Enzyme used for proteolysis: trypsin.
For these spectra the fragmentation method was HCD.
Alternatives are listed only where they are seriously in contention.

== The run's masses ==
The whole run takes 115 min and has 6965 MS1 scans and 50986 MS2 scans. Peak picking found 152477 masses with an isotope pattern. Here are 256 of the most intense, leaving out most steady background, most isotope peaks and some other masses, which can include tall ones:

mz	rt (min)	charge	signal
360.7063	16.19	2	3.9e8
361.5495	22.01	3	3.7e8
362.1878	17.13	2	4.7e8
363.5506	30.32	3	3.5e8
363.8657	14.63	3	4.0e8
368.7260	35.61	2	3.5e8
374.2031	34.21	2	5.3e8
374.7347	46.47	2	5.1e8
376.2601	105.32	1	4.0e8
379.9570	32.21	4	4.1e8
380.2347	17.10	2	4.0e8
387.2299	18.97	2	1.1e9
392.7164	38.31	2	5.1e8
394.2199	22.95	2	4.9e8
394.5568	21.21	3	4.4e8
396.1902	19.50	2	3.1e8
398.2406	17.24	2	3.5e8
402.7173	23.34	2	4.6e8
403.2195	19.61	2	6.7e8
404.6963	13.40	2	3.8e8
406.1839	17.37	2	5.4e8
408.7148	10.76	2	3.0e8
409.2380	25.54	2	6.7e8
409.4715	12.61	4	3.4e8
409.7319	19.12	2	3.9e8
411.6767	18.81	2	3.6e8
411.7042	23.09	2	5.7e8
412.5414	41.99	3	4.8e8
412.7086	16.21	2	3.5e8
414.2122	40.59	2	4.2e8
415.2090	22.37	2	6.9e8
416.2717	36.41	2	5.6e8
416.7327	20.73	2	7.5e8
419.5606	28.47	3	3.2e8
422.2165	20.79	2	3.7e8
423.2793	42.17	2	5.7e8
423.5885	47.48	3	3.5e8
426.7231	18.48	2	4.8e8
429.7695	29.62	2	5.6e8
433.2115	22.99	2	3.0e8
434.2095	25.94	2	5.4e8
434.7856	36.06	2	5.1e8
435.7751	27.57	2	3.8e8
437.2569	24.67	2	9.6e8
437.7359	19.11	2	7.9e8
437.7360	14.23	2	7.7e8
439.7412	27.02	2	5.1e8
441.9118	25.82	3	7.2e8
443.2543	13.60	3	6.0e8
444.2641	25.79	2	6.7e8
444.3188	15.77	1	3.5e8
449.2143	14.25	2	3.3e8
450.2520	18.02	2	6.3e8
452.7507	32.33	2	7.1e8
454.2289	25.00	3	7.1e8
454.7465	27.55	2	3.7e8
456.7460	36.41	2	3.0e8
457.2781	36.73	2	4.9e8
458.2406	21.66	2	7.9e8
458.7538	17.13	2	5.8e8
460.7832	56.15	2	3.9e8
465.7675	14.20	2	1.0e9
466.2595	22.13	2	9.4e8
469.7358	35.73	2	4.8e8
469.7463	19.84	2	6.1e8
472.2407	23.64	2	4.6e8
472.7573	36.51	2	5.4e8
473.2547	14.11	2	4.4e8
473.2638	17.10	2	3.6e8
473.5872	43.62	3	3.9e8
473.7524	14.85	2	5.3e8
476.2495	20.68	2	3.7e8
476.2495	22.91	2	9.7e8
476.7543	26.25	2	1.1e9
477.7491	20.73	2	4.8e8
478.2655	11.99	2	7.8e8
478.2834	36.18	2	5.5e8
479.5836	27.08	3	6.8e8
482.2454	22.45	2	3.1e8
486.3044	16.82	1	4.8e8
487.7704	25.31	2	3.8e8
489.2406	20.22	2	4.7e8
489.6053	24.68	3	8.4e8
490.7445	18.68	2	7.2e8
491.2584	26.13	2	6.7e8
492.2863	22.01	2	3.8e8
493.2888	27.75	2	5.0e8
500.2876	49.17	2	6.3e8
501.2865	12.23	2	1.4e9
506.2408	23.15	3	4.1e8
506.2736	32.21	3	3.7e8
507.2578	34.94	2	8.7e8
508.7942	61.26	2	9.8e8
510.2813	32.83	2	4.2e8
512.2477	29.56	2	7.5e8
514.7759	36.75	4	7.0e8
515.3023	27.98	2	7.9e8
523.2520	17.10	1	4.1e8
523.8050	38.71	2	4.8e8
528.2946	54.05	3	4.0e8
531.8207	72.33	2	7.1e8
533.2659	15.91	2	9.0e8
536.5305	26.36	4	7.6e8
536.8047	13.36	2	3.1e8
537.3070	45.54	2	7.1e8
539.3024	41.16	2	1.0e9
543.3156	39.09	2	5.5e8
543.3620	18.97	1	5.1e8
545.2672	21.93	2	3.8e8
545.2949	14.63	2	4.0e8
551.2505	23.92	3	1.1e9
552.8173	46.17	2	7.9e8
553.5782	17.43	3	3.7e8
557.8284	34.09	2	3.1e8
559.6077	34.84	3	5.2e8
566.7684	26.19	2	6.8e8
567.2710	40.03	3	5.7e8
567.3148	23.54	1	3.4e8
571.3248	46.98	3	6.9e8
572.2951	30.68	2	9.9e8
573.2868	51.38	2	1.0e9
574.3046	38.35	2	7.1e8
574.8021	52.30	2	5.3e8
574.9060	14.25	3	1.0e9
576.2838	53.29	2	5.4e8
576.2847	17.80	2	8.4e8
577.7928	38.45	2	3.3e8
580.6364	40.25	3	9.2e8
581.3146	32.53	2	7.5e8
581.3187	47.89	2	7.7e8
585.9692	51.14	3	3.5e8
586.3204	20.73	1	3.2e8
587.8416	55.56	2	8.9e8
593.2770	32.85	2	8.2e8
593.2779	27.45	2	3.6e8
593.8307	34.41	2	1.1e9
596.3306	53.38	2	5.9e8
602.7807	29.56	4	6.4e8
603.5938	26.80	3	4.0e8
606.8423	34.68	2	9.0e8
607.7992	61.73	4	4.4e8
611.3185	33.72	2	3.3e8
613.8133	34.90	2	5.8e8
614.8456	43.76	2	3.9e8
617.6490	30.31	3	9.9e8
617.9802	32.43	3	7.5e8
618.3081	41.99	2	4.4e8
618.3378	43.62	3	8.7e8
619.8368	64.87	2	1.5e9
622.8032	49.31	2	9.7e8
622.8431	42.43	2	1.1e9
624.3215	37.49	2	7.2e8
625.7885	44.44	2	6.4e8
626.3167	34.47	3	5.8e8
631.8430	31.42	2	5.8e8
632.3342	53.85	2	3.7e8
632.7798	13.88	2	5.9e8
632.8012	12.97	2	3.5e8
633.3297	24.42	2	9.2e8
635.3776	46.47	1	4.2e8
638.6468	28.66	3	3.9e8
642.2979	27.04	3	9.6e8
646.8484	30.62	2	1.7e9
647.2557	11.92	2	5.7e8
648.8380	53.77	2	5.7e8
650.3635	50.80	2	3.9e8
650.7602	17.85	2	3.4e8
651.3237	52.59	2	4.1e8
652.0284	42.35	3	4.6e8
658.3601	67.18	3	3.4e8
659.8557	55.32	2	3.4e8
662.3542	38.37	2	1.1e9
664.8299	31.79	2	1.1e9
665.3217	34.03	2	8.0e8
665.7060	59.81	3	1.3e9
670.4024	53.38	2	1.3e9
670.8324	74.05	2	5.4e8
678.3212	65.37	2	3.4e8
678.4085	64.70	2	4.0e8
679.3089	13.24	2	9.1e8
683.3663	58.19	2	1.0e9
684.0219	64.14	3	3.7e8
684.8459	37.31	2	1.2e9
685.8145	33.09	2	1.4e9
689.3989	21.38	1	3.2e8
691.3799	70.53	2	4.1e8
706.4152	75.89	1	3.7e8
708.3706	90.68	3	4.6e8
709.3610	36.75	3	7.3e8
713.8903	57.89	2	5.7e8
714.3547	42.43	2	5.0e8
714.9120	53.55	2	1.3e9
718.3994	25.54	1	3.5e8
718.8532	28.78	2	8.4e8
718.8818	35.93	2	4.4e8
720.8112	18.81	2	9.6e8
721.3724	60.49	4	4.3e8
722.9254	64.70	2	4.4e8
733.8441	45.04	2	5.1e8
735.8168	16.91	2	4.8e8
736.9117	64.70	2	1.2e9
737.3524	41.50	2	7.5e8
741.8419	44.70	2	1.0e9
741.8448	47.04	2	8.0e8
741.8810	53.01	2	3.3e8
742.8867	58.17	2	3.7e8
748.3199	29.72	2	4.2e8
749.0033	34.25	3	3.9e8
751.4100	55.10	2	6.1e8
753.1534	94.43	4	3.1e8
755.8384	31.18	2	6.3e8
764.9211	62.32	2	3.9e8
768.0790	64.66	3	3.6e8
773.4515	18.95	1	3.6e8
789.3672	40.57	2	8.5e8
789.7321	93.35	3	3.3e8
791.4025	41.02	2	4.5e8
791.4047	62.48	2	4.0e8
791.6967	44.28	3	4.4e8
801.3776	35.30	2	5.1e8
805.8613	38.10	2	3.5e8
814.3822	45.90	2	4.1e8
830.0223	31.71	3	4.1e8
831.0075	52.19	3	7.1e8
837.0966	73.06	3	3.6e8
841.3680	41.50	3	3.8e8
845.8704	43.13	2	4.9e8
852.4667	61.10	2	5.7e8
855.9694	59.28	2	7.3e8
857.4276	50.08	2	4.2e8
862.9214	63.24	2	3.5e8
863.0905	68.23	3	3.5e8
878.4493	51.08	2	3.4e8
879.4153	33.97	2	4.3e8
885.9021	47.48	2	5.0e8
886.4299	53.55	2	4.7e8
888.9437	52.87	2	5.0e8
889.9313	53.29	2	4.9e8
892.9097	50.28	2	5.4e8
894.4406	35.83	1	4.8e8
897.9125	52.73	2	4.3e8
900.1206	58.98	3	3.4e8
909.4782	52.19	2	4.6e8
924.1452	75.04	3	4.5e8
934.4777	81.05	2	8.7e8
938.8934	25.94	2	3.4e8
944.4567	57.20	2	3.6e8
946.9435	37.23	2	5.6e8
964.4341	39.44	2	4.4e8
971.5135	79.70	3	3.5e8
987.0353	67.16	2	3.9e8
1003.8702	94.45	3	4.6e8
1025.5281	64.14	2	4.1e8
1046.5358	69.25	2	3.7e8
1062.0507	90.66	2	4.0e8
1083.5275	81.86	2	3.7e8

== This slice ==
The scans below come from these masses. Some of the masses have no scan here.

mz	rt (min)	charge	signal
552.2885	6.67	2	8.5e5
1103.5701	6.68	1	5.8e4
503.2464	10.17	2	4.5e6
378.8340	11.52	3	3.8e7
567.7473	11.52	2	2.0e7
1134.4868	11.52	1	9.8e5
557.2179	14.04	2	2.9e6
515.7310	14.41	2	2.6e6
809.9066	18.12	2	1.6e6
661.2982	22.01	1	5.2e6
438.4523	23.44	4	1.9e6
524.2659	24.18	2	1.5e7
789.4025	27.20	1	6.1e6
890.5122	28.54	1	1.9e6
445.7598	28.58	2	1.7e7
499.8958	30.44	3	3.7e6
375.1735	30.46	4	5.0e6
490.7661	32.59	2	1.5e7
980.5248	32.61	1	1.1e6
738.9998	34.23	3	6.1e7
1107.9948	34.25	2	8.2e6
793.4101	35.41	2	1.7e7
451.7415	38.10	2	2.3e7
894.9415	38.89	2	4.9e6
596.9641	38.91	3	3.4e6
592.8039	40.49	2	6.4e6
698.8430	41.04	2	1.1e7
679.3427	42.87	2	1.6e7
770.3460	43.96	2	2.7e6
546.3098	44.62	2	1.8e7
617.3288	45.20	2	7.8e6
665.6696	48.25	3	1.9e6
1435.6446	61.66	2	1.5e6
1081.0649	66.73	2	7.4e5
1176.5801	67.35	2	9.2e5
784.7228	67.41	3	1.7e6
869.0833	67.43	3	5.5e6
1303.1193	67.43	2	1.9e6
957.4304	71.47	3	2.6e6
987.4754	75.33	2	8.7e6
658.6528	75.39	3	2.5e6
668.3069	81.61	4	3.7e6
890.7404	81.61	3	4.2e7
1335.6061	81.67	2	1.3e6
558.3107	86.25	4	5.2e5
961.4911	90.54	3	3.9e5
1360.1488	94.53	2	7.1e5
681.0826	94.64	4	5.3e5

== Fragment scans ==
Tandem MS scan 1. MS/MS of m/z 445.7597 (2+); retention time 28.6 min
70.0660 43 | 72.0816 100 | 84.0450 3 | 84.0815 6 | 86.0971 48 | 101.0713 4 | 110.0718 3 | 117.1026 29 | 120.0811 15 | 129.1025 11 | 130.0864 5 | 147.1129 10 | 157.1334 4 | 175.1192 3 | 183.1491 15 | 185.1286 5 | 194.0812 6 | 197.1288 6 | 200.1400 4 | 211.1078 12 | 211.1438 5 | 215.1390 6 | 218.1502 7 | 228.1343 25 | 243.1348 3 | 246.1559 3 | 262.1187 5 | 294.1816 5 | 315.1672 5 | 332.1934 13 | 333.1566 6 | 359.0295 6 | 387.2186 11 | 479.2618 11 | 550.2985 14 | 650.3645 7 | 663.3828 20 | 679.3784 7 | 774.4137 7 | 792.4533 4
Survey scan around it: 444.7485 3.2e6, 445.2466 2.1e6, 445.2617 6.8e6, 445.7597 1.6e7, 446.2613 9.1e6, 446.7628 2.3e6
Possible peptides:
- VQLAFNAK (0.99)
Matched peaks:
V immonium: 72.0816
Q-NH3 immonium: 84.0450
K-NH3 immonium: 84.0815
L/I immonium: 86.0971
Q immonium: 101.0713
F immonium: 120.0811
y1-H2O+: 129.1025
y1-NH3+: 130.0864
y1+: 147.1129
LA-CO internal: 157.1334
LA internal: 185.1286
a2+: 200.1400
b2-NH3+: 211.1078
y2+: 218.1502
b2+: 228.1343
FN internal: 262.1187
y3-NH3+: 315.1672
y3+: 332.1934
AFN internal: 333.1566
y4+: 479.2618
y5+: 550.2985
y6+: 663.3828
y7-NH3+: 774.4137

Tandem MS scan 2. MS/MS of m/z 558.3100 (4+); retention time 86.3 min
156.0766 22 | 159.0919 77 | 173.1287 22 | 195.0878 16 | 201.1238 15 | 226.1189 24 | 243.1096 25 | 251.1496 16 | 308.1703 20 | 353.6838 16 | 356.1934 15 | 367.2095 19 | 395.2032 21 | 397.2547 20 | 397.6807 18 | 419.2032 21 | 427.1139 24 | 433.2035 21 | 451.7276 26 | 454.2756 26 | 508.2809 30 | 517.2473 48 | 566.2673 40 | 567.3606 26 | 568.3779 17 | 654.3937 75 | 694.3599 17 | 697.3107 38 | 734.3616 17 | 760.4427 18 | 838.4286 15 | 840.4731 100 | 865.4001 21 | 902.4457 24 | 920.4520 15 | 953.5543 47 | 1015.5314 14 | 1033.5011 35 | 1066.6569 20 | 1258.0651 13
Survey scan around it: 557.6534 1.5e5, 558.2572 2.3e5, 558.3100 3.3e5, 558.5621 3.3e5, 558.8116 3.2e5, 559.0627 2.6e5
Possible peptides:
- MSGGHLNPAVSLLLWSLGHLK (0.99)
Matched peaks:
W immonium: 159.0919
SL-CO internal: 173.1287
GH internal: 195.0878
SL internal: 201.1238
HL internal: 251.1496
GHL internal: 308.1703
SLGH internal: 395.2032
y3+: 397.2547
b8++: 397.6807
b9++: 433.2035
y4+: 454.2756
b11-H2O++: 517.2473
y5+: 567.3606
y6+: 654.3937
b7+: 697.3107
y7+: 840.4731
b9+: 865.4001
y8+: 953.5543
b11-H2O+: 1033.5011
y9+: 1066.6569

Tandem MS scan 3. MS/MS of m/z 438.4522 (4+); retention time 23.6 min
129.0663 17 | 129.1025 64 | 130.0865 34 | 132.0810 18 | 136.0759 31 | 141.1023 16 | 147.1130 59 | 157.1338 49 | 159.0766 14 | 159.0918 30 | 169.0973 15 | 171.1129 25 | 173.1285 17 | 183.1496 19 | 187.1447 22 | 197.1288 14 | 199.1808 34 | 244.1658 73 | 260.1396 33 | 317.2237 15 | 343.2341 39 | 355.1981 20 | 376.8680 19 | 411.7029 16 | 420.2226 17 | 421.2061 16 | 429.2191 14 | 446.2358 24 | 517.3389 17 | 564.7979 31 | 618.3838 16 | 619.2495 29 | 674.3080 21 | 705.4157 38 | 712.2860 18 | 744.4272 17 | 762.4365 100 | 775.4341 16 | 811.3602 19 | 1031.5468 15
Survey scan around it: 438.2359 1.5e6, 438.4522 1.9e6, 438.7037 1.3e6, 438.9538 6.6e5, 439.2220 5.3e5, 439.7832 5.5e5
Possible peptides:
- IITWC[Carbamidomethyl]EHHADDEPK (0.90)
Matched peaks:
y1-H2O+: 129.1025
y1-NH3+: 130.0865
y1+: 147.1130
W immonium: 159.0918
a2+: 199.1808
y2+: 244.1658
y3-H2O+: 355.1981
y10++: 619.2495
y11++: 712.2860
y7+: 811.3602
Probable second peptide in the scan: LGSTSIGIK (2+, m/z 438.26): b2+ 171.1129, y5+ 517.3389, y6+ 618.3838, y7+ 705.4157, y8+ 762.4365

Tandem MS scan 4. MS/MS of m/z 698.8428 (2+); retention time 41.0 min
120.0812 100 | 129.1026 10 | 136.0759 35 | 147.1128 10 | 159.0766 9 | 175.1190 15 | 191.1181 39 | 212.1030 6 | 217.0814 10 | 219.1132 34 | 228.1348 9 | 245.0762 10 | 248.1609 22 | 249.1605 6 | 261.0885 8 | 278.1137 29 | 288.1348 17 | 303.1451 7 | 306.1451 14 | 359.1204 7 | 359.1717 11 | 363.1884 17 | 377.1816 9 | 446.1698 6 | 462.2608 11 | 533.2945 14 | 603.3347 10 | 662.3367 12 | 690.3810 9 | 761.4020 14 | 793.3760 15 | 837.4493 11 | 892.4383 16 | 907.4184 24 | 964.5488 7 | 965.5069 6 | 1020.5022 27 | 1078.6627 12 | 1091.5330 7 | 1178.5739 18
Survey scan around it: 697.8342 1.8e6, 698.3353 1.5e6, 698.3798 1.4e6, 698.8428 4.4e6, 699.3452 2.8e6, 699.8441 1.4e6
Possible peptides:
- FASALNMEAVDTK (0.99)
Matched peaks:
F immonium: 120.0812
y1-H2O+: 129.1026
y1+: 147.1128
AS internal: 159.0766
a2+: 191.1181
DT internal: 217.0814
b2+: 219.1132
LN internal: 228.1348
y2+: 248.1609
ME internal: 261.0885
b3-H2O+: 288.1348
b3+: 306.1451
b4-H2O+: 359.1717
y3+: 363.1884
b4+: 377.1816
NMEA internal: 446.1698
y4+: 462.2608
y5+: 533.2945
y6+: 662.3367
y7+: 793.3760
y8+: 907.4184
y9+: 1020.5022
y10+: 1091.5330
y11+: 1178.5739

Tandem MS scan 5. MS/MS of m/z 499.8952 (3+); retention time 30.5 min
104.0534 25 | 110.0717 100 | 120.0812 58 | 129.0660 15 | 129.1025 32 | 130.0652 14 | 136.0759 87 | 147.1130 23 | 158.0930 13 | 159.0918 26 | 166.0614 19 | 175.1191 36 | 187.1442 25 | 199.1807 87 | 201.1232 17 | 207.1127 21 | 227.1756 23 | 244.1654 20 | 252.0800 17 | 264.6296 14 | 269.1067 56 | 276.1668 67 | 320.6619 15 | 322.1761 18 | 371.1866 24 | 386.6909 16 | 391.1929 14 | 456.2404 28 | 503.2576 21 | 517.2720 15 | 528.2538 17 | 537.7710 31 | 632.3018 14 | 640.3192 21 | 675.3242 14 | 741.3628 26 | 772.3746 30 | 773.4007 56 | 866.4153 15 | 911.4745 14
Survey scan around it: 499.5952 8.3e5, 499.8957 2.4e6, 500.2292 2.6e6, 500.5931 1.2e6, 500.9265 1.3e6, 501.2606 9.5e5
Possible peptides:
- MHWAAEPFHDTR (0.99)
Matched peaks:
M immonium: 104.0534
H immonium: 110.0717
F immonium: 120.0812
y1-NH3+: 158.0930
W immonium: 159.0918
y1+: 175.1191
y4++: 264.6296
b2+: 269.1067
y2+: 276.1668
y6++: 386.6909
y3+: 391.1929
y4+: 528.2538
y5+: 675.3242
y6+: 772.3746

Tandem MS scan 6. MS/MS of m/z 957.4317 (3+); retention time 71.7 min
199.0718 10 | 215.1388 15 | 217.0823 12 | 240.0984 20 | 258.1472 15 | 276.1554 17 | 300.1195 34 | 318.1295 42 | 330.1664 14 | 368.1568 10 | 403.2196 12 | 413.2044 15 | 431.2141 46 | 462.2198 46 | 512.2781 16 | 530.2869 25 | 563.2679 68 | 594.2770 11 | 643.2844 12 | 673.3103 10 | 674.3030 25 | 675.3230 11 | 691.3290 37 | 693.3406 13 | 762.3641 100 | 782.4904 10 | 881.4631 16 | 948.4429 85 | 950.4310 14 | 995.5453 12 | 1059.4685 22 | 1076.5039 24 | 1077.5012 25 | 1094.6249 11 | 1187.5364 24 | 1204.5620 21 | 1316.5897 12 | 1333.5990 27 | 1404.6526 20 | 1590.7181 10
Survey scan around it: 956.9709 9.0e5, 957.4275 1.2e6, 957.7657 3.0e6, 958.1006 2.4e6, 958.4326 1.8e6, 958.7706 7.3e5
Possible peptides:
- TSELVYNQESEWAEQQWAQTGEEK (0.99)
Matched peaks:
SE-H2O internal: 199.0718
SE internal: 217.0823
y2-H2O+: 258.1472
y2+: 276.1554
b3-H2O+: 300.1195
b3+: 318.1295
SEL internal: 330.1664
a4+: 403.2196
b4-H2O+: 413.2044
b4+: 431.2141
y4+: 462.2198
b5+: 530.2869
y5+: 563.2679
y6-H2O+: 673.3103
y6-NH3+: 674.3030
y6+: 691.3290
b6+: 693.3406
y7+: 762.3641
y8+: 948.4429
y9-NH3+: 1059.4685
y9+: 1076.5039
y9+ 13C: 1077.5012
y10-NH3+: 1187.5364
y10+: 1204.5620
y11+: 1333.5990
y12+: 1404.6526
y13+: 1590.7181

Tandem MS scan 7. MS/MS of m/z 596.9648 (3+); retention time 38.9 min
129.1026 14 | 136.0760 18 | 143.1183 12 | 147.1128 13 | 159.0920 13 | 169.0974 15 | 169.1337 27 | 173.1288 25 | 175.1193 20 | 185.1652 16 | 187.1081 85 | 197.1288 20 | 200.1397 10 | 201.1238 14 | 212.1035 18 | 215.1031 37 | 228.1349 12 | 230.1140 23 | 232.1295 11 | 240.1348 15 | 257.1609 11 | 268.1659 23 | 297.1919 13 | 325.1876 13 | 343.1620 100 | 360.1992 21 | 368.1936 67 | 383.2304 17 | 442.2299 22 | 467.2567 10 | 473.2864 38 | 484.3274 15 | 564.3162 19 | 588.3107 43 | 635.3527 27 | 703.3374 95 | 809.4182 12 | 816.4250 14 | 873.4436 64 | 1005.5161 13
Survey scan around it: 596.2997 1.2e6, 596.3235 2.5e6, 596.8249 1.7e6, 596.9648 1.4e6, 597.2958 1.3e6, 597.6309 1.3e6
Possible peptides:
- AGTIGEGTTQGLDDLNAR (0.90)
Matched peaks:
y1+: 175.1193
LN-CO internal: 200.1397
b3-H2O+: 212.1035
LN internal: 228.1349
b3+: 230.1140
b4-H2O+: 325.1876
DLN internal: 343.1620
y3+: 360.1992
y4+: 473.2864
y5+: 588.3107
y6+: 703.3374
y7+: 816.4250
y8+: 873.4436

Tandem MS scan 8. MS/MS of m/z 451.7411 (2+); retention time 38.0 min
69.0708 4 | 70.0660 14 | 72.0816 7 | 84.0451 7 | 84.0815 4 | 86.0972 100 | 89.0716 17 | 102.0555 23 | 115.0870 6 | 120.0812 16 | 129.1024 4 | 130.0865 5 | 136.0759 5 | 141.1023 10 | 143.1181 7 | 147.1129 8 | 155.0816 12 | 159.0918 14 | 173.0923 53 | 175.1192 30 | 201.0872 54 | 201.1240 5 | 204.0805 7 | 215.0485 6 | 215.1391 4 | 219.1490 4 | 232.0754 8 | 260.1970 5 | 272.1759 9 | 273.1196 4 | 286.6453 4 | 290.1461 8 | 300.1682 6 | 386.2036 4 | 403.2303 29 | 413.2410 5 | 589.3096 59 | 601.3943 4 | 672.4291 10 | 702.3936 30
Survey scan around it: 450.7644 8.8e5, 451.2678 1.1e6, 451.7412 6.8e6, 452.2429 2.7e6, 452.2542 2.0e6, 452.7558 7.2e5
Possible peptides:
- AEIWLDR (0.99)
Matched peaks:
E-H2O immonium: 84.0451
L/I immonium: 86.0972
E immonium: 102.0555
W immonium: 159.0918
a2+: 173.0923
y1+: 175.1192
b2+: 201.0872
IW-CO internal: 272.1759
y2-NH3+: 273.1196
y4-NH3++: 286.6453
y2+: 290.1461
IW internal: 300.1682
y3-NH3+: 386.2036
y3+: 403.2303
y4+: 589.3096
y5+: 702.3936

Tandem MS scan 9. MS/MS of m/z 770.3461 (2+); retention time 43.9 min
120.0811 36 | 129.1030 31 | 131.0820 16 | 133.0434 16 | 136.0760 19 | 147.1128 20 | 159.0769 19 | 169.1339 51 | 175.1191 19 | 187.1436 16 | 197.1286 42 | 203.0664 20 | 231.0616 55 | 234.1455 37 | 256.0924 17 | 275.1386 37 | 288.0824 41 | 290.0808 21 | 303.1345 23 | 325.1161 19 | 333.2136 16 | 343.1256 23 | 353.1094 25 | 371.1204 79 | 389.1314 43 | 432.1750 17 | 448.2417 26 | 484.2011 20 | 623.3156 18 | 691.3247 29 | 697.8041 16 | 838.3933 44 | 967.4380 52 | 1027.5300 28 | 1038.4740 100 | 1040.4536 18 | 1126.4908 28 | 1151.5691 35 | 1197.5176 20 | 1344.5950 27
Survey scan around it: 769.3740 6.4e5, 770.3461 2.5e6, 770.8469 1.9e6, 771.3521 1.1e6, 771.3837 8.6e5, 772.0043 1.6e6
Possible peptides:
- DDGTLAEFNEDVSK (0.99)
Matched peaks:
F immonium: 120.0811
y1-H2O+: 129.1030
GT-CO internal: 131.0820
y1+: 147.1128
GT internal: 159.0769
a2+: 203.0664
b2+: 231.0616
y2+: 234.1455
b3+: 288.0824
y3+: 333.2136
b4-H2O+: 371.1204
b4+: 389.1314
y4+: 448.2417
b5-H2O+: 484.2011
y6+: 691.3247
y7+: 838.3933
y8+: 967.4380
y9+: 1038.4740
y10+: 1151.5691

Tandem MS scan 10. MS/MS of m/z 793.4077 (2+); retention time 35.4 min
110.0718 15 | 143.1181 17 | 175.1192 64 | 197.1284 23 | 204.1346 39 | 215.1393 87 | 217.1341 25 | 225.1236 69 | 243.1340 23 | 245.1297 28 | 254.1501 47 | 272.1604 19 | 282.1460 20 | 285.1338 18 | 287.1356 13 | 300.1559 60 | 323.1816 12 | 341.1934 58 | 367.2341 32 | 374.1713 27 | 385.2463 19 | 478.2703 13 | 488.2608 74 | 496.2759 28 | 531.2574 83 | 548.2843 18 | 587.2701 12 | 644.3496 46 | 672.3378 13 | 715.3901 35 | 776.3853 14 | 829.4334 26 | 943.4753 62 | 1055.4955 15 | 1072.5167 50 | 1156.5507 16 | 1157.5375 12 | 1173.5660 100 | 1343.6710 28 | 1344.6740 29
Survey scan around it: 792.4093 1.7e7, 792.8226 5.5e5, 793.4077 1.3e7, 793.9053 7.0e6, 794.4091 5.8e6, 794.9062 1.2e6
Possible peptides:
- ELGLTENNAGVFHGK (0.99)
Matched peaks:
H immonium: 110.0718
y2+: 204.1346
a2+: 215.1393
b2-H2O+: 225.1236
b2+: 243.1340
a3+: 272.1604
b3-H2O+: 282.1460
FH internal: 285.1338
b3+: 300.1559
y3-H2O+: 323.1816
y3+: 341.1934
LGLT internal: 385.2463
y4+: 488.2608
b5-H2O+: 496.2759
y6+: 644.3496
y13++: 672.3378
y7+: 715.3901
y8+: 829.4334
y9+: 943.4753
y10-NH3+: 1055.4955
y10+: 1072.5167
y11+: 1173.5660
y13+: 1343.6710
y13+ 13C: 1344.6740

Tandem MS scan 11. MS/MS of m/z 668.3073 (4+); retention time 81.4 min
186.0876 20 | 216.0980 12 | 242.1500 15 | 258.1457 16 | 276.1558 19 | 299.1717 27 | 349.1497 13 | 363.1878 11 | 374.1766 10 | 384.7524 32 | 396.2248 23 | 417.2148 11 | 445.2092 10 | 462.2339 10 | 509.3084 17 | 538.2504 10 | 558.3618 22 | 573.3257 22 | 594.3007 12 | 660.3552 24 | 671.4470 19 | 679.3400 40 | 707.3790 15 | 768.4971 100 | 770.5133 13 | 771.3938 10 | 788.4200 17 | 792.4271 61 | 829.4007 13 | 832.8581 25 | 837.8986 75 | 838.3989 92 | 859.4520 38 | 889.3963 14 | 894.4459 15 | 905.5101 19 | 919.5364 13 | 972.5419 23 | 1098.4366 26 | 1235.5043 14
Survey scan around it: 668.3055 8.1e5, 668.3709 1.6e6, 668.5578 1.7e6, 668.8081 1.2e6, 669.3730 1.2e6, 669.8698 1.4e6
Possible peptides:
- QGYIMATQIGQIMHGMEQDFDEK (0.90)
Matched peaks:
b2+: 186.0876
y2-H2O+: 258.1457
y2+: 276.1558
b3+: 349.1497
b4-NH3+: 445.2092
b4+: 462.2339
y4+: 538.2504
y14++: 832.8581
y15++: 889.3963
y9+: 1098.4366
y10+: 1235.5043

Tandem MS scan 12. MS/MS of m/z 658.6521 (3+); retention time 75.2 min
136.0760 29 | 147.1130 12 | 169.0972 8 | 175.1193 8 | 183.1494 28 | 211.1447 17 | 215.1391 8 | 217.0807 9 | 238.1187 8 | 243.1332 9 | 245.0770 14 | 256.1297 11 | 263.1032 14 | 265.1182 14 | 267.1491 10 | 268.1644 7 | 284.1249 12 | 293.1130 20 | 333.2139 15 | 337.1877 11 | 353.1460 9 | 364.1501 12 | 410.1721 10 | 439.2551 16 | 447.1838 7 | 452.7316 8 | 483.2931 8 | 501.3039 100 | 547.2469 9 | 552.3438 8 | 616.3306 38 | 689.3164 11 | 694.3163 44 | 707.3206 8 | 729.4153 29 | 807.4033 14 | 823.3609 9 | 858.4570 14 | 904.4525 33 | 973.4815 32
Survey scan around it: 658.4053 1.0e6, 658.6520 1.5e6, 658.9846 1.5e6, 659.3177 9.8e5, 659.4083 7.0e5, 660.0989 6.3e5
Possible peptides:
- YEATLEFFDEIDPASVK (0.99)
Matched peaks:
Y immonium: 136.0760
y1+: 147.1130
PA internal: 169.0972
TL internal: 215.1391
DE-CO internal: 217.0807
PAS-H2O internal: 238.1187
LE internal: 243.1332
DE internal: 245.0770
PAS internal: 256.1297
FD internal: 263.1032
a2+: 265.1182
DPA internal: 284.1249
b2+: 293.1130
y3+: 333.2139
b3+: 364.1501
FFD internal: 410.1721
b4-H2O+: 447.1838
y5-H2O+: 483.2931
y5+: 501.3039
y6+: 616.3306
b6-H2O+: 689.3164
b6+: 707.3206
y7+: 729.4153
y8+: 858.4570
y9+: 973.4815

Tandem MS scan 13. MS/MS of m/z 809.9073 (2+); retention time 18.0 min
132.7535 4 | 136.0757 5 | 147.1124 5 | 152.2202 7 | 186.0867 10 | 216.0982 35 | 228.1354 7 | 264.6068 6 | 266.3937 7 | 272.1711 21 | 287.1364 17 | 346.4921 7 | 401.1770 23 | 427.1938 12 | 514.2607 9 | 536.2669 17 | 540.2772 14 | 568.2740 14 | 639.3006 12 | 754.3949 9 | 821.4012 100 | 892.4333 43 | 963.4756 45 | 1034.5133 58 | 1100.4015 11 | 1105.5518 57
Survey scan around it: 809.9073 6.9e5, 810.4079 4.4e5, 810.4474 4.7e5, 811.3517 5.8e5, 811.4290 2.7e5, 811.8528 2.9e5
Possible peptides:
- TNANLAAAAPSTSSGASK (0.99)
Matched peaks:
y1+: 147.1124
NA internal: 186.0867
b2+: 216.0982
NL internal: 228.1354
b3+: 287.1364
b4+: 401.1770
b5+: 514.2607
y6+: 536.2669
b6-NH3+: 568.2740
b7-NH3+: 639.3006
y9+: 821.4012
y10+: 892.4333
y11+: 963.4756
y12+: 1034.5133
y13+: 1105.5518

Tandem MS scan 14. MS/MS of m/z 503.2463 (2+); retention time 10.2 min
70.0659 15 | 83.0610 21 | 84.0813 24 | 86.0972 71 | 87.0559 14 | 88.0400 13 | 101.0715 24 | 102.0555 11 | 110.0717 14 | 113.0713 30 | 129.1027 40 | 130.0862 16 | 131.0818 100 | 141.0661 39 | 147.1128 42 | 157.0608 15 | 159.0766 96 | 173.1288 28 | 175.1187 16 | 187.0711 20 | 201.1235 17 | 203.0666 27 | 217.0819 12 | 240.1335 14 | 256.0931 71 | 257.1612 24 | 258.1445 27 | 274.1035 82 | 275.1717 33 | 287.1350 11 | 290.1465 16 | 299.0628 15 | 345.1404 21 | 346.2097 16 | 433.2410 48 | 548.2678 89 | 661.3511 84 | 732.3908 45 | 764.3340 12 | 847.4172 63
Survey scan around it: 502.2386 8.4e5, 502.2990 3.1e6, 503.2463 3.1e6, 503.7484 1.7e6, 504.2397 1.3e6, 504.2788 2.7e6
Possible peptides:
- ASDALDSAQK (0.99)
Matched peaks:
K-NH3 immonium: 84.0813
L/I immonium: 86.0972
D immonium: 88.0400
Q immonium: 101.0715
y1-H2O+: 129.1027
y1-NH3+: 130.0862
a2+: 131.0818
b2-H2O+: 141.0661
y1+: 147.1128
b2+: 159.0766
DA internal: 187.0711
SD internal: 203.0666
b3-H2O+: 256.0931
y2-H2O+: 257.1612
y2-NH3+: 258.1445
b3+: 274.1035
y2+: 275.1717
SAQ internal: 287.1350
b4+: 345.1404
y3+: 346.2097
y4+: 433.2410
y5+: 548.2678
y6+: 661.3511
y7+: 732.3908
y8+: 847.4172

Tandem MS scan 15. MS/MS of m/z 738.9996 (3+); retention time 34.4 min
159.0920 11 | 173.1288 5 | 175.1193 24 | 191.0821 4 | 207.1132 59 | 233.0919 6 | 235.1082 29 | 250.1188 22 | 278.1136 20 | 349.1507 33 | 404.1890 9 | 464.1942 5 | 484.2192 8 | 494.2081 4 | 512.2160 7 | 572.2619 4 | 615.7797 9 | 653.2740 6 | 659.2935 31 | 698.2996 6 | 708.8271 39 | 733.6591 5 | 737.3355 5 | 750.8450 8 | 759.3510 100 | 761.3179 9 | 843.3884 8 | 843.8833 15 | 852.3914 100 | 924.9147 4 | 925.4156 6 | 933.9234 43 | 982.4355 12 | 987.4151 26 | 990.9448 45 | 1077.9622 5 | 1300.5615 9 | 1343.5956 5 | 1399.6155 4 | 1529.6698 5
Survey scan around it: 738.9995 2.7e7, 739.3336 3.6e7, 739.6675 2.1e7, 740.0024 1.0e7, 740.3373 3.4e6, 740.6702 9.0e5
Possible peptides:
- AYNYWTVSSRPENNENDR (0.99)
Matched peaks:
W immonium: 159.0920
y1+: 175.1193
a2+: 207.1132
b2+: 235.1082
YN-CO internal: 250.1188
YN internal: 278.1136
b3+: 349.1507
y3+: 404.1890
NYW internal: 464.1942
a4+: 484.2192
y8++: 494.2081
b4+: 512.2160
y9++: 572.2619
y10++: 615.7797
y11++: 659.2935
b5+: 698.2996
y12++: 708.8271
y13-NH3++: 750.8450
y13++: 759.3510
y6+: 761.3179
y14-H2O++: 843.3884
y14-NH3++: 843.8833
y14++: 852.3914
y15-H2O++: 924.9147
y15-NH3++: 925.4156
y15++: 933.9234
y16-NH3++: 982.4355
y8+: 987.4151
y16++: 990.9448
y11-NH3+: 1300.5615
y12-NH3+: 1399.6155

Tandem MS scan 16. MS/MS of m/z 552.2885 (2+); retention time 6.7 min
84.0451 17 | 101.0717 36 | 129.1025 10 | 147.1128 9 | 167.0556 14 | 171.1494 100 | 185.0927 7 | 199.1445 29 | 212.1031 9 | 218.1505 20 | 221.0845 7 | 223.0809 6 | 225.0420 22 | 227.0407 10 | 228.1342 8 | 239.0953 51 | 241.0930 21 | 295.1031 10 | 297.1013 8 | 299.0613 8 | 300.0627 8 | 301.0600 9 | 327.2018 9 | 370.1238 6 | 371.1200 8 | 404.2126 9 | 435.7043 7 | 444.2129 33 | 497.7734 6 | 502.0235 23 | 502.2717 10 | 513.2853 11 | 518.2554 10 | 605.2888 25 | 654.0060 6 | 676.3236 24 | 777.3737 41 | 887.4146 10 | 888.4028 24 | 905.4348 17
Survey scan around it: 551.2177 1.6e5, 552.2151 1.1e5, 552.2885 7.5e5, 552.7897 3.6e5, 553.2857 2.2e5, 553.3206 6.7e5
Possible peptides:
- VVQTASNGEAK (0.99)
Matched peaks:
E-H2O immonium: 84.0451
Q immonium: 101.0717
y1-H2O+: 129.1025
y1+: 147.1128
a2+: 171.1494
b2+: 199.1445
y2+: 218.1505
VQ internal: 228.1342
b3+: 327.2018
y4+: 404.2126
y9-H2O++: 444.2129
y5+: 518.2554
y6+: 605.2888
y7+: 676.3236
y8+: 777.3737
y9-H2O+: 887.4146
y9-NH3+: 888.4028
y9+: 905.4348

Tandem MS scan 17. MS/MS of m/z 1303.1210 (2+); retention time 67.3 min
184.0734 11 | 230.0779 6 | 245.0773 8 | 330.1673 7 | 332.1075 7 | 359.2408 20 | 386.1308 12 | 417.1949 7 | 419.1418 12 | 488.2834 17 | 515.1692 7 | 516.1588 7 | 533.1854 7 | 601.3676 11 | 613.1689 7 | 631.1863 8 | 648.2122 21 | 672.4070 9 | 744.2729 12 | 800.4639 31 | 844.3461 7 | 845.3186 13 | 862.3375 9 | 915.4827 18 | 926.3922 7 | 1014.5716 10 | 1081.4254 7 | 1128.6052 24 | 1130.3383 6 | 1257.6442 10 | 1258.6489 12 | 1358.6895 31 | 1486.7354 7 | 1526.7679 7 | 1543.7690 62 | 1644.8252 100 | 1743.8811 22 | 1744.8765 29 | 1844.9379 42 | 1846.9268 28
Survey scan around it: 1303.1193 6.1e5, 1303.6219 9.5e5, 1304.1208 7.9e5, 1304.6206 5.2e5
Possible peptides:
- DNSSEDITVTGQTENVDQALEALR (0.99)
Matched peaks:
b2+: 230.0779
ED internal: 245.0773
DIT internal: 330.1673
SED internal: 332.1075
y3+: 359.2408
b4-H2O+: 386.1308
SSED internal: 419.1418
y4+: 488.2834
b5-H2O+: 515.1692
b5-NH3+: 516.1588
b5+: 533.1854
y5+: 601.3676
b6-NH3+: 631.1863
b6+: 648.2122
y6+: 672.4070
b7-NH3+: 744.2729
y7+: 800.4639
b8-H2O+: 844.3461
b8-NH3+: 845.3186
b8+: 862.3375
y8+: 915.4827
y9+: 1014.5716
y10+: 1128.6052
y11+: 1257.6442
y11+ 13C: 1258.6489
y12+: 1358.6895
y13+: 1486.7354
y14-NH3+: 1526.7679
y14+: 1543.7690
y15+: 1644.8252
y16+: 1743.8811
y16+ 13C: 1744.8765
y17+: 1844.9379

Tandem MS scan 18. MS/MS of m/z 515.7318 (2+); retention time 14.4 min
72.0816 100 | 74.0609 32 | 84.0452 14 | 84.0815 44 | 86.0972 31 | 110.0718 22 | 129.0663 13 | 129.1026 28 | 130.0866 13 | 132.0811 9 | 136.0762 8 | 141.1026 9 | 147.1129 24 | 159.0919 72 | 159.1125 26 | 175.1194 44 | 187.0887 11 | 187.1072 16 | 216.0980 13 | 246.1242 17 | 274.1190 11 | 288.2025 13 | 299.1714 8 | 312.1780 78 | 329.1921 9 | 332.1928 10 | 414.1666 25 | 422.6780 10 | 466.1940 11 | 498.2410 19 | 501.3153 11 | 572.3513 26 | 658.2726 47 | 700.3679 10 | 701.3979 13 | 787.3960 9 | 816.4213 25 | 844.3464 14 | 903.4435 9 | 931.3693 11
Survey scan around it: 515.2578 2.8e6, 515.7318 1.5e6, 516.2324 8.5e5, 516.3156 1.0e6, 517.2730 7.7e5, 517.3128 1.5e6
Possible peptides:
- VSWC[Carbamidomethyl]ADHR (0.99)
Matched peaks:
V immonium: 72.0816
H immonium: 110.0718
W immonium: 159.0919
a2+: 159.1125
y1+: 175.1194
b2+: 187.1072
SW-CO internal: 246.1242
SW internal: 274.1190
y2+: 312.1780
y6-NH3++: 414.1666
y6++: 422.6780
y7++: 466.1940
y4+: 498.2410
y5+: 658.2726
y6+: 844.3464
y7+: 931.3693

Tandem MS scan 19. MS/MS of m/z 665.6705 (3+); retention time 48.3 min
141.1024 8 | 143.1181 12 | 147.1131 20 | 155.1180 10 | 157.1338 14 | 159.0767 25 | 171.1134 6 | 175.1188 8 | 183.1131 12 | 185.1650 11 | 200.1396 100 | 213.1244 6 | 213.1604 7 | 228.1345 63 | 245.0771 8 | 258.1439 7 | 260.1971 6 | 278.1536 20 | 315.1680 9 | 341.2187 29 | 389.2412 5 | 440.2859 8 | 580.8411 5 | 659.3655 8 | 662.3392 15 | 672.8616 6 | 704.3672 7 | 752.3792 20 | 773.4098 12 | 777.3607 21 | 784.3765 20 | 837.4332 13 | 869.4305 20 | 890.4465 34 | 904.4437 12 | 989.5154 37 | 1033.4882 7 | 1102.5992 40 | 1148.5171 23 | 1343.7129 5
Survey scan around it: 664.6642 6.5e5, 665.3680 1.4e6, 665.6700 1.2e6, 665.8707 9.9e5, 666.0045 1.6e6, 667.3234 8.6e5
Possible peptides:
- SAVGIC[Carbamidomethyl]SM[Oxidation]GVMRPELIMK (0.50)
- SAVGIC[Carbamidomethyl]SMGVM[Oxidation]RPELIMK (0.35)
Positional isomers that this scan does not fully resolve.
Matched peaks under the best match:
y1+: 147.1131
b2+: 159.0767
b3+: 258.1439
y2+: 278.1536
b4+: 315.1680
y12++: 704.3672
y13-CH4SO++: 752.3792
y13++: 784.3765
y15-CH4SO++: 837.4332
y15++: 869.4305
y12-CH4SO+: 1343.7129

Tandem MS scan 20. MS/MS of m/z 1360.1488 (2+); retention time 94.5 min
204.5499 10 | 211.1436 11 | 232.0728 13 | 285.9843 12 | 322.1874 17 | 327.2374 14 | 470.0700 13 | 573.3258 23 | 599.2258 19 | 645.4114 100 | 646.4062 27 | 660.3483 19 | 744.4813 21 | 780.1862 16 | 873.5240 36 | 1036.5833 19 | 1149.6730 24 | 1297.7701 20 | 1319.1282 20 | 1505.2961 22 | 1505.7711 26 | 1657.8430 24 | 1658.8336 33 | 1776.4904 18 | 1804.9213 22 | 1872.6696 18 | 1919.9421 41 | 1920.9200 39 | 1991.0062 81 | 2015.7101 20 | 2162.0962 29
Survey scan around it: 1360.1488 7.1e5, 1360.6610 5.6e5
Possible peptides:
- AC[Carbamidomethyl]VNNGIADFNSC[Carbamidomethyl]FLYEVPLLFR (0.90)
Matched peaks:
PL internal: 211.1436
b2+: 232.0728
y2+: 322.1874
b6-NH3+: 599.2258
y5+: 645.4114
y6+: 744.4813
y7+: 873.5240
y8+: 1036.5833
y9+: 1149.6730
y13+: 1657.8430
y13+ 13C: 1658.8336
y14+: 1804.9213
y15+: 1919.9421

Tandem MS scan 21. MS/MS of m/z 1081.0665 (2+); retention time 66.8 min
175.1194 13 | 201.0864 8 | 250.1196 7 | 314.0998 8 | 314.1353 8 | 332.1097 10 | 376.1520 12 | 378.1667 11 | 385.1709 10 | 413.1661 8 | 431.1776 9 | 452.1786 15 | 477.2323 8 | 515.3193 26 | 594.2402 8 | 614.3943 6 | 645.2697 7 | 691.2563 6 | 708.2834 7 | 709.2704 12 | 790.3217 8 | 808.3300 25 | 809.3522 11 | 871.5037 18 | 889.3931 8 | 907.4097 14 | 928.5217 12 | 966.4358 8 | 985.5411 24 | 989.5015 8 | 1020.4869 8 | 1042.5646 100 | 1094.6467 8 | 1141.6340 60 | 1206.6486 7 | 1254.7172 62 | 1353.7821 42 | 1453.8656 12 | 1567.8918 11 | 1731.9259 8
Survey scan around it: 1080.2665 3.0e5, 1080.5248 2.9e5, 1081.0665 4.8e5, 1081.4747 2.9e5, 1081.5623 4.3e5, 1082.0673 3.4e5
Possible peptides:
- ESDVYDVVIVGGGPSGLSAAIR (0.99)
Matched peaks:
y1+: 175.1194
b3-H2O+: 314.0998
b3+: 332.1097
DVY internal: 378.1667
b4-H2O+: 413.1661
b4+: 431.1776
VYDV internal: 477.2323
b5+: 594.2402
b6-H2O+: 691.2563
b6+: 709.2704
b7-H2O+: 790.3217
b7+: 808.3300
y9+: 871.5037
b8-H2O+: 889.3931
b8+: 907.4097
y10+: 928.5217
y11+: 985.5411
b9+: 1020.4869
y12+: 1042.5646
y13+: 1141.6340
y14+: 1254.7172
y15+: 1353.7821
y17+: 1567.8918

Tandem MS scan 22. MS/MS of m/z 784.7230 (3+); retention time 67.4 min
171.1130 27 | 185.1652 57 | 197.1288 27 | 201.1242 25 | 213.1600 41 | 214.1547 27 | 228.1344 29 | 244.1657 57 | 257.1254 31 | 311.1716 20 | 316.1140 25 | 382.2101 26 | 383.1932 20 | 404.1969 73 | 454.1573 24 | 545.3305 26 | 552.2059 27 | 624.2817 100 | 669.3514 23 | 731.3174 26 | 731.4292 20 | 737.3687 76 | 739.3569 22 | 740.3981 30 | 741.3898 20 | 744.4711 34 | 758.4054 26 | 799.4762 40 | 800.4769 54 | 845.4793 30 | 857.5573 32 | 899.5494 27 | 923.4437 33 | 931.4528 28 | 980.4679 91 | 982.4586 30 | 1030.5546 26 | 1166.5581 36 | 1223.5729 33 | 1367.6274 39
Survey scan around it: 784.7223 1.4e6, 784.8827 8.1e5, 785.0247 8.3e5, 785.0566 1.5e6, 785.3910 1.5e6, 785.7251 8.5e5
Possible peptides:
- QLSASTVAVQGSGWGWLGYC[Carbamidomethyl]PK (0.90)
Matched peaks:
VA internal: 171.1130
LS internal: 201.1242
a2+: 214.1547
VQ internal: 228.1344
y2+: 244.1657
b3-H2O+: 311.1716
b4-H2O+: 382.2101
b4-NH3+: 383.1932
y3+: 404.1969
y5+: 624.2817
b7-H2O+: 669.3514
y6+: 737.3687
b8-H2O+: 740.3981
b8+: 758.4054
y7+: 923.4437
y8+: 980.4679
y9+: 1166.5581
y10+: 1223.5729
y12+: 1367.6274

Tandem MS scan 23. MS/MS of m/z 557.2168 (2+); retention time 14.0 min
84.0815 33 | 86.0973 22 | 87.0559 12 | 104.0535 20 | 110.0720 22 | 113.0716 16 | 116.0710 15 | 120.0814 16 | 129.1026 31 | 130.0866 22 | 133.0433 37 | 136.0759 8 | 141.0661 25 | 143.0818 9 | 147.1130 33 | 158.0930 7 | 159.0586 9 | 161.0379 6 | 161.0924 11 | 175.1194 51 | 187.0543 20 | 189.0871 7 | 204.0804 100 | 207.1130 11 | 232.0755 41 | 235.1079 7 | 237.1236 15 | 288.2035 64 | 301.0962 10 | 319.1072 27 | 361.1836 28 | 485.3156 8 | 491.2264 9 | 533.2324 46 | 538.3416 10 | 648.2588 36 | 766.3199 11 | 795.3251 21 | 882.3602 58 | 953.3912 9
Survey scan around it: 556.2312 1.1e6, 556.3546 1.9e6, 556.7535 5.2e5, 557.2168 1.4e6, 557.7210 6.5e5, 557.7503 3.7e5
Possible peptides:
- C[Carbamidomethyl]ASFDGDADR (0.99)
Matched peaks:
F immonium: 120.0814
a1+: 133.0433
y1-NH3+: 158.0930
y1+: 175.1194
a2+: 204.0804
SF-CO internal: 207.1130
b2+: 232.0755
SF internal: 235.1079
b3-H2O+: 301.0962
b3+: 319.1072
y3+: 361.1836
y5+: 533.2324
y6+: 648.2588
y7+: 795.3251
y8+: 882.3602
y9+: 953.3912

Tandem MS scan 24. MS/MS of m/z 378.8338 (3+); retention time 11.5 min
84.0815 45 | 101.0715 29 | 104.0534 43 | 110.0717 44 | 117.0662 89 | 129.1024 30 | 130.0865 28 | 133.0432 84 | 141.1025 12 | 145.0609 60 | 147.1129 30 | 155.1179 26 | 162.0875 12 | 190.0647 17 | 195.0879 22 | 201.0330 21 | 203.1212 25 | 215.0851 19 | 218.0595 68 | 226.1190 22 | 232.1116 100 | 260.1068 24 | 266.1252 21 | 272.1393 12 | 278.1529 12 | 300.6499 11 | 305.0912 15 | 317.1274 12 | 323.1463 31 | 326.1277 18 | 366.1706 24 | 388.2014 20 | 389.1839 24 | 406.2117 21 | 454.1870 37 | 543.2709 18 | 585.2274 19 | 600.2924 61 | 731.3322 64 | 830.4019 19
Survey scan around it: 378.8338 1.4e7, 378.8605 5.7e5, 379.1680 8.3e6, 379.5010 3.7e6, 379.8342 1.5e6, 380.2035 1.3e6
Possible peptides:
- SGC[Carbamidomethyl]VMGHQMK (0.99)
Matched peaks:
K-NH3 immonium: 84.0815
Q immonium: 101.0715
M immonium: 104.0534
H immonium: 110.0717
a2+: 117.0662
y1-H2O+: 129.1024
y1-NH3+: 130.0865
C(cam) immonium: 133.0432
b2+: 145.0609
y1+: 147.1129
GC[Carbamidomethyl]-CO internal: 190.0647
GH internal: 195.0879
GC[Carbamidomethyl] internal: 218.0595
C[Carbamidomethyl]V-CO internal: 232.1116
C[Carbamidomethyl]V internal: 260.1068
HQ internal: 266.1252
y4++: 272.1393
y2+: 278.1529
y5++: 300.6499
b3+: 305.0912
GC[Carbamidomethyl]V internal: 317.1274
GHQ internal: 323.1463
MGH internal: 326.1277
y6++: 366.1706
y3-H2O+: 388.2014
y3-NH3+: 389.1839
y3+: 406.2117
MGHQ internal: 454.1870
y4+: 543.2709
y5+: 600.2924
y6+: 731.3322
y7+: 830.4019

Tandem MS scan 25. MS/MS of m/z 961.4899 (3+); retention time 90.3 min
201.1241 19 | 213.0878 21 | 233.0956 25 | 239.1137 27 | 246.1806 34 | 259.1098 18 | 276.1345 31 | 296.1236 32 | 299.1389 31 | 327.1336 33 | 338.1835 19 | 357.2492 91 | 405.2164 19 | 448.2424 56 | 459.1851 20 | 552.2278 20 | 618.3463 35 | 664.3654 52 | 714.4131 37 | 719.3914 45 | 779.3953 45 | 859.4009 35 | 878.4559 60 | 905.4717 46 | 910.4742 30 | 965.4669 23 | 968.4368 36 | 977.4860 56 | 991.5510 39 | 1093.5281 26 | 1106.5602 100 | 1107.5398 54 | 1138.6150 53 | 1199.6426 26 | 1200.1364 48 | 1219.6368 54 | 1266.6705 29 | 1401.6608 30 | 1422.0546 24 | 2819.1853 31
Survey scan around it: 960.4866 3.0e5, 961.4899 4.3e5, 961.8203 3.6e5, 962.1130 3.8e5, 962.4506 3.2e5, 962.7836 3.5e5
Possible peptides:
- YYIQQYPDTTPVFQFLVDSGYPLK (0.90)
Matched peaks:
a2+: 299.1389
b2+: 327.1336
y3+: 357.2492
y6+: 664.3654
y7+: 779.3953
b6+: 859.4009
y8+: 878.4559
y9+: 991.5510
y10+: 1138.6150
y11+: 1266.6705

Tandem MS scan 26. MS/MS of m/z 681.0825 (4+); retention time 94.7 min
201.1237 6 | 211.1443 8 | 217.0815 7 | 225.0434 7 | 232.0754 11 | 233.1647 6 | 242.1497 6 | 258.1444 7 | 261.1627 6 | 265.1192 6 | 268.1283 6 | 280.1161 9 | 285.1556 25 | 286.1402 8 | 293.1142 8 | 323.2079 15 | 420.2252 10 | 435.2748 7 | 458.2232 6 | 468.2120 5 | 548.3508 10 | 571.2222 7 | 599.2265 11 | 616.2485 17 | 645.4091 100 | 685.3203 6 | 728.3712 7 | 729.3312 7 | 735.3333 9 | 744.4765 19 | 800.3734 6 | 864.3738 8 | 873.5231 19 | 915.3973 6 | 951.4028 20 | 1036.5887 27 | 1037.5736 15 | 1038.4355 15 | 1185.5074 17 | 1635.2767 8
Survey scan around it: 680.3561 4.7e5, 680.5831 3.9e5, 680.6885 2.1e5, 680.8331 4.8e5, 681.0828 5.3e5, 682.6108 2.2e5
Possible peptides:
- AC[Carbamidomethyl]VNNGIADFNSC[Carbamidomethyl]FLYEVPLLFR selected as M+2 (0.90)
- AC[Carbamidomethyl]VNNGIADFN[Deamidated]SC[Carbamidomethyl]FLYEVPLLFR selected as M+1 (0.05)
The 1 Da shift has two readings: isotope or deamidation.
Matched peaks under the best match:
PL internal: 211.1443
b2+: 232.0754
GIA internal: 242.1497
YE-CO internal: 265.1192
NGI internal: 285.1556
YE internal: 293.1142
y5++: 323.2079
y3+: 435.2748
y4+: 548.3508
b6-NH3+: 599.2265
b6+: 616.2485
y5+: 645.4091
b7+: 729.3312
y6+: 744.4765
b8+: 800.3734
y7+: 873.5231
b9+: 915.3973
y8+: 1036.5887

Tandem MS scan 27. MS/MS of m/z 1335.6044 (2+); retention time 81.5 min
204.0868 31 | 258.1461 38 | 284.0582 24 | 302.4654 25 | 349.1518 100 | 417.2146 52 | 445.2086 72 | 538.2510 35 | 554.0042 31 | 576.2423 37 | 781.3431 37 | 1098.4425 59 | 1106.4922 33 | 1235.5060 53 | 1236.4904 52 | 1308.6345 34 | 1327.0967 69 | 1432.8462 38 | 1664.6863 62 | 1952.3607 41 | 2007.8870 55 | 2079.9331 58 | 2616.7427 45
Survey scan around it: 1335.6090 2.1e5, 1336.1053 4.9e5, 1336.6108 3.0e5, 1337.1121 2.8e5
The same neutral mass as scan 11, at another charge and at about the same time. Recurring here: scan 11's b3+, y4+, y9+ and y10+.
Possible peptides:
- QGYIMATQIGQIMHGMEQDFDEK (0.90)
Matched peaks:
y2-H2O+: 258.1461
b3+: 349.1518
IMAT internal: 417.2146
b4-NH3+: 445.2086
y4+: 538.2510
b5-NH3+: 576.2423
y6+: 781.3431
y9+: 1098.4425
y10+: 1235.5060
p-NH3++: 1327.0967
y14+: 1664.6863

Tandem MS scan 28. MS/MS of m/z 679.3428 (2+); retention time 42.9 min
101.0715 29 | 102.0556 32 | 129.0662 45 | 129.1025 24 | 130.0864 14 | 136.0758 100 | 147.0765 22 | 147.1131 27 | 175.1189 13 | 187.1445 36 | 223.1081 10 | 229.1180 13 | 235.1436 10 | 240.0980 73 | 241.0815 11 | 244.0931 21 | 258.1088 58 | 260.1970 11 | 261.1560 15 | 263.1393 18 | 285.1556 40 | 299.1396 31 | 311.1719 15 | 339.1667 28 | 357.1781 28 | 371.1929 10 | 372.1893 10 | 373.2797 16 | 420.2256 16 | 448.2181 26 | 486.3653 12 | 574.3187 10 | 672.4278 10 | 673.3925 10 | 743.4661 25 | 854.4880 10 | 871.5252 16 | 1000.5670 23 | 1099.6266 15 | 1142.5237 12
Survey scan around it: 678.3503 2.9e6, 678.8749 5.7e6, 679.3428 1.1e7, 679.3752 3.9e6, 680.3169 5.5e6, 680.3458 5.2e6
Possible peptides: unknown
Some peaks fit a peptide that may have been co-isolated: EQVEQAADIIIK (2+, m/z 678.87): y1+ 147.1131, b2+ 258.1088, y2+ 260.1970, b3+ 357.1781, y3+ 373.2797, y4+ 486.3653, y6+ 672.4278, y7+ 743.4661, y8+ 871.5252, y9+ 1000.5670

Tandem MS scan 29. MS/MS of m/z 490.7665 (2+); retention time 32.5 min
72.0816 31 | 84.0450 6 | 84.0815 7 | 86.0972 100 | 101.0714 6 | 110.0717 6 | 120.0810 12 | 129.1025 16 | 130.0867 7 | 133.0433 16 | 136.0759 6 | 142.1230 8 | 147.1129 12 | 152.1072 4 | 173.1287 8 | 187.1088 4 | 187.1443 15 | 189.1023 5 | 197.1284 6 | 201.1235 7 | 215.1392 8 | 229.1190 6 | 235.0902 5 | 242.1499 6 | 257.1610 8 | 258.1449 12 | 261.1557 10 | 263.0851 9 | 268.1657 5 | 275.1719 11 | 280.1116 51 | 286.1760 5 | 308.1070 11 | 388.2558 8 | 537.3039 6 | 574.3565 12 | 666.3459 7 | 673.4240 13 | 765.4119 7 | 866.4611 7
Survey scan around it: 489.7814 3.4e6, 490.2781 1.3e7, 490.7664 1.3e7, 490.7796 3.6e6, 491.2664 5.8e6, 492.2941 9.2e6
Possible peptides:
- C[Carbamidomethyl]FVSVIQK (0.99)
Matched peaks:
V immonium: 72.0816
Q-NH3 immonium: 84.0450
K-NH3 immonium: 84.0815
L/I immonium: 86.0972
Q immonium: 101.0714
F immonium: 120.0810
y1-H2O+: 129.1025
y1-NH3+: 130.0867
a1+: 133.0433
y1+: 147.1129
VS internal: 187.1088
IQ internal: 242.1499
y2-H2O+: 257.1610
y2-NH3+: 258.1449
VSV-H2O internal: 268.1657
y2+: 275.1719
a2+: 280.1116
VSV internal: 286.1760
b2+: 308.1070
y3+: 388.2558
y5+: 574.3565
y6+: 673.4240
Probable second peptide in the scan: LTVEYLNK (2+, m/z 490.28): b2+ 215.1392, y2+ 261.1557, y4+ 537.3039, y5+ 666.3459, y6+ 765.4119, y7+ 866.4611

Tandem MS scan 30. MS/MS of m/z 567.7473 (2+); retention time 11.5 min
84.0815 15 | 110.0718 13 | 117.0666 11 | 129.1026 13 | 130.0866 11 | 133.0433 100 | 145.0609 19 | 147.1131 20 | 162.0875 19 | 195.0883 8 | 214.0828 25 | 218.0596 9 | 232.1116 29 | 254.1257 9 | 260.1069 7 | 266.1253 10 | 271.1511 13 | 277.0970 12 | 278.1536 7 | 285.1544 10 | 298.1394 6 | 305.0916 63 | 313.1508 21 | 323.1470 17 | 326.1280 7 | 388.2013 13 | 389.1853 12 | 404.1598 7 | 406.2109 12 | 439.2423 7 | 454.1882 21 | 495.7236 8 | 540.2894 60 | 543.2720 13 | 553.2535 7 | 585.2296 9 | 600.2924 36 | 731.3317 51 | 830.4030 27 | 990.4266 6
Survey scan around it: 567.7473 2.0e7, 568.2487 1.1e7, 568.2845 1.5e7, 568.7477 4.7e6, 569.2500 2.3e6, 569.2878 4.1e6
Same neutral mass as scan 24, in a different charge state and at about the same time. The peaks in common include that scan's b3+, y1+, y2+, y3+, y4+, y5+, y6+ and y7+.
Possible peptides:
- SGC[Carbamidomethyl]VMGHQMK (0.99)
Matched peaks:
K-NH3 immonium: 84.0815
H immonium: 110.0718
a2+: 117.0666
y1-H2O+: 129.1026
y1-NH3+: 130.0866
C(cam) immonium: 133.0433
b2+: 145.0609
y1+: 147.1131
GH internal: 195.0883
GC[Carbamidomethyl] internal: 218.0596
C[Carbamidomethyl]V-CO internal: 232.1116
C[Carbamidomethyl]V internal: 260.1069
HQ internal: 266.1253
a3+: 277.0970
y2+: 278.1536
b3+: 305.0916
GHQ internal: 323.1470
MGH internal: 326.1280
y3-H2O+: 388.2013
y3-NH3+: 389.1853
b4+: 404.1598
y3+: 406.2109
MGHQ internal: 454.1882
y8++: 495.7236
y4+: 543.2720
y5+: 600.2924
y6+: 731.3317
y7+: 830.4030
y8+: 990.4266

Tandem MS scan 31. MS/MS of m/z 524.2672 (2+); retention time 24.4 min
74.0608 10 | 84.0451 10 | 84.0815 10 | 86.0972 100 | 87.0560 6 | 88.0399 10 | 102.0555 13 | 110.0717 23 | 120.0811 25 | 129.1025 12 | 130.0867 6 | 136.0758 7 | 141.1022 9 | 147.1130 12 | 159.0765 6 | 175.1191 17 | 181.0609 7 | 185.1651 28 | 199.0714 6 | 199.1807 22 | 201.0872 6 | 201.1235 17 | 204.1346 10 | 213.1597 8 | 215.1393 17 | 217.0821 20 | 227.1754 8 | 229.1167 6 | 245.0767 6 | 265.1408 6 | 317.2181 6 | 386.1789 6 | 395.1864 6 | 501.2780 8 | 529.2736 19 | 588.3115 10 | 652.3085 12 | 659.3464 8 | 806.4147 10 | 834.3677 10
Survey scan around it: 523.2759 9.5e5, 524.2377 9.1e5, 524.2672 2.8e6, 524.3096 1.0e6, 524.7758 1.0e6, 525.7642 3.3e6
Possible peptides: no reliable match

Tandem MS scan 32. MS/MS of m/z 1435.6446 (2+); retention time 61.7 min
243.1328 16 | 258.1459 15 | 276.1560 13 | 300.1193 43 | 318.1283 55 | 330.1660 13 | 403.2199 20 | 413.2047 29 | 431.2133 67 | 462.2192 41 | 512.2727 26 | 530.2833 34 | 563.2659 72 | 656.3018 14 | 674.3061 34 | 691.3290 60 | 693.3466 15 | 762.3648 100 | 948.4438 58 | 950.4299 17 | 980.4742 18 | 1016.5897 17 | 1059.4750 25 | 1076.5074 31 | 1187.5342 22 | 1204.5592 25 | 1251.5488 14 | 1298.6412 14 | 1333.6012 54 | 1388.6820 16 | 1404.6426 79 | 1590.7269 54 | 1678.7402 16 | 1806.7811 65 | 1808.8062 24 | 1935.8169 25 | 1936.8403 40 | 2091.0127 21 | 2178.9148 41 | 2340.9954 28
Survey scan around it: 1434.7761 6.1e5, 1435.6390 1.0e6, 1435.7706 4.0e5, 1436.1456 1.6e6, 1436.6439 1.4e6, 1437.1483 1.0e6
Same neutral mass as scan 6, in a different charge state, but 10 min earlier. Recurring here: that scan's y6+, y7+, y8+, y9+, y10+, y11+, y12+ and y13+.
Possible peptides:
- TSELVYNQESEWAEQQWAQTGEEK (0.99)
Matched peaks:
EL internal: 243.1328
y2-H2O+: 258.1459
y2+: 276.1560
b3-H2O+: 300.1193
b3+: 318.1283
SEL internal: 330.1660
a4+: 403.2199
b4-H2O+: 413.2047
b4+: 431.2133
y4+: 462.2192
b5-H2O+: 512.2727
b5+: 530.2833
y5+: 563.2659
y6-NH3+: 674.3061
y6+: 691.3290
b6+: 693.3466
y7+: 762.3648
y8+: 948.4438
y9-NH3+: 1059.4750
y9+: 1076.5074
y10-NH3+: 1187.5342
y10+: 1204.5592
y11+: 1333.6012
y12+: 1404.6426
y13+: 1590.7269
y15+: 1806.7811
y16+: 1935.8169
y19+: 2340.9954

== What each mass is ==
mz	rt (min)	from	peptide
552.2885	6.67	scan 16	VVQTASNGEAK
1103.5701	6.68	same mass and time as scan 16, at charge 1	VVQTASNGEAK
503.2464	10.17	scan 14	ASDALDSAQK
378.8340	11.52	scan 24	SGC[Carbamidomethyl]VMGHQMK
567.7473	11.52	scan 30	SGC[Carbamidomethyl]VMGHQMK
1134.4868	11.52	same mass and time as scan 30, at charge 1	SGC[Carbamidomethyl]VMGHQMK
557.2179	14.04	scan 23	C[Carbamidomethyl]ASFDGDADR
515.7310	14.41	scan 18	VSWC[Carbamidomethyl]ADHR
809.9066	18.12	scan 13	TNANLAAAAPSTSSGASK
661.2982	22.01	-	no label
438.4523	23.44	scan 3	IITWC[Carbamidomethyl]EHHADDEPK
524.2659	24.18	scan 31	no label
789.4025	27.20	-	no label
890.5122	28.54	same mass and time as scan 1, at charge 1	VQLAFNAK
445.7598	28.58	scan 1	VQLAFNAK
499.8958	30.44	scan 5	MHWAAEPFHDTR
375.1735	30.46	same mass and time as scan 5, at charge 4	MHWAAEPFHDTR
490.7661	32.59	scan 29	C[Carbamidomethyl]FVSVIQK
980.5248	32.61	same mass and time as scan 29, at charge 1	C[Carbamidomethyl]FVSVIQK
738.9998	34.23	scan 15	AYNYWTVSSRPENNENDR
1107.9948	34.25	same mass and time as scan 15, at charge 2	AYNYWTVSSRPENNENDR
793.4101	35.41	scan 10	ELGLTENNAGVFHGK
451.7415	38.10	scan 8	AEIWLDR
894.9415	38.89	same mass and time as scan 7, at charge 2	AGTIGEGTTQGLDDLNAR
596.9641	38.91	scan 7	AGTIGEGTTQGLDDLNAR
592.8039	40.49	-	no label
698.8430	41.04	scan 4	FASALNMEAVDTK
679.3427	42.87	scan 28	no label
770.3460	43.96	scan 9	DDGTLAEFNEDVSK
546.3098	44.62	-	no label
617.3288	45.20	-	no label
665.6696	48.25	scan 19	SAVGIC[Carbamidomethyl]SM[Oxidation]GVMRPELIMK (site uncertain)
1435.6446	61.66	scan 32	TSELVYNQESEWAEQQWAQTGEEK
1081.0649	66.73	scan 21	ESDVYDVVIVGGGPSGLSAAIR
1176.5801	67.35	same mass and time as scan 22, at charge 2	QLSASTVAVQGSGWGWLGYC[Carbamidomethyl]PK
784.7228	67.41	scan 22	QLSASTVAVQGSGWGWLGYC[Carbamidomethyl]PK
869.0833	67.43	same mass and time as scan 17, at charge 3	DNSSEDITVTGQTENVDQALEALR
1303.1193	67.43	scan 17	DNSSEDITVTGQTENVDQALEALR
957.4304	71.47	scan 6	TSELVYNQESEWAEQQWAQTGEEK
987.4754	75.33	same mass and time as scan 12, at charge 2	YEATLEFFDEIDPASVK
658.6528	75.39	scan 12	YEATLEFFDEIDPASVK
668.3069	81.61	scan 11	QGYIMATQIGQIMHGMEQDFDEK
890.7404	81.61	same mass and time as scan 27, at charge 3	QGYIMATQIGQIMHGMEQDFDEK
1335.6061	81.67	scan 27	QGYIMATQIGQIMHGMEQDFDEK
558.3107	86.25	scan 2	MSGGHLNPAVSLLLWSLGHLK
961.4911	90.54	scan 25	YYIQQYPDTTPVFQFLVDSGYPLK
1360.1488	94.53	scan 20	AC[Carbamidomethyl]VNNGIADFNSC[Carbamidomethyl]FLYEVPLLFR
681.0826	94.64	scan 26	AC[Carbamidomethyl]VNNGIADFNSC[Carbamidomethyl]FLYEVPLLFR selected as M+2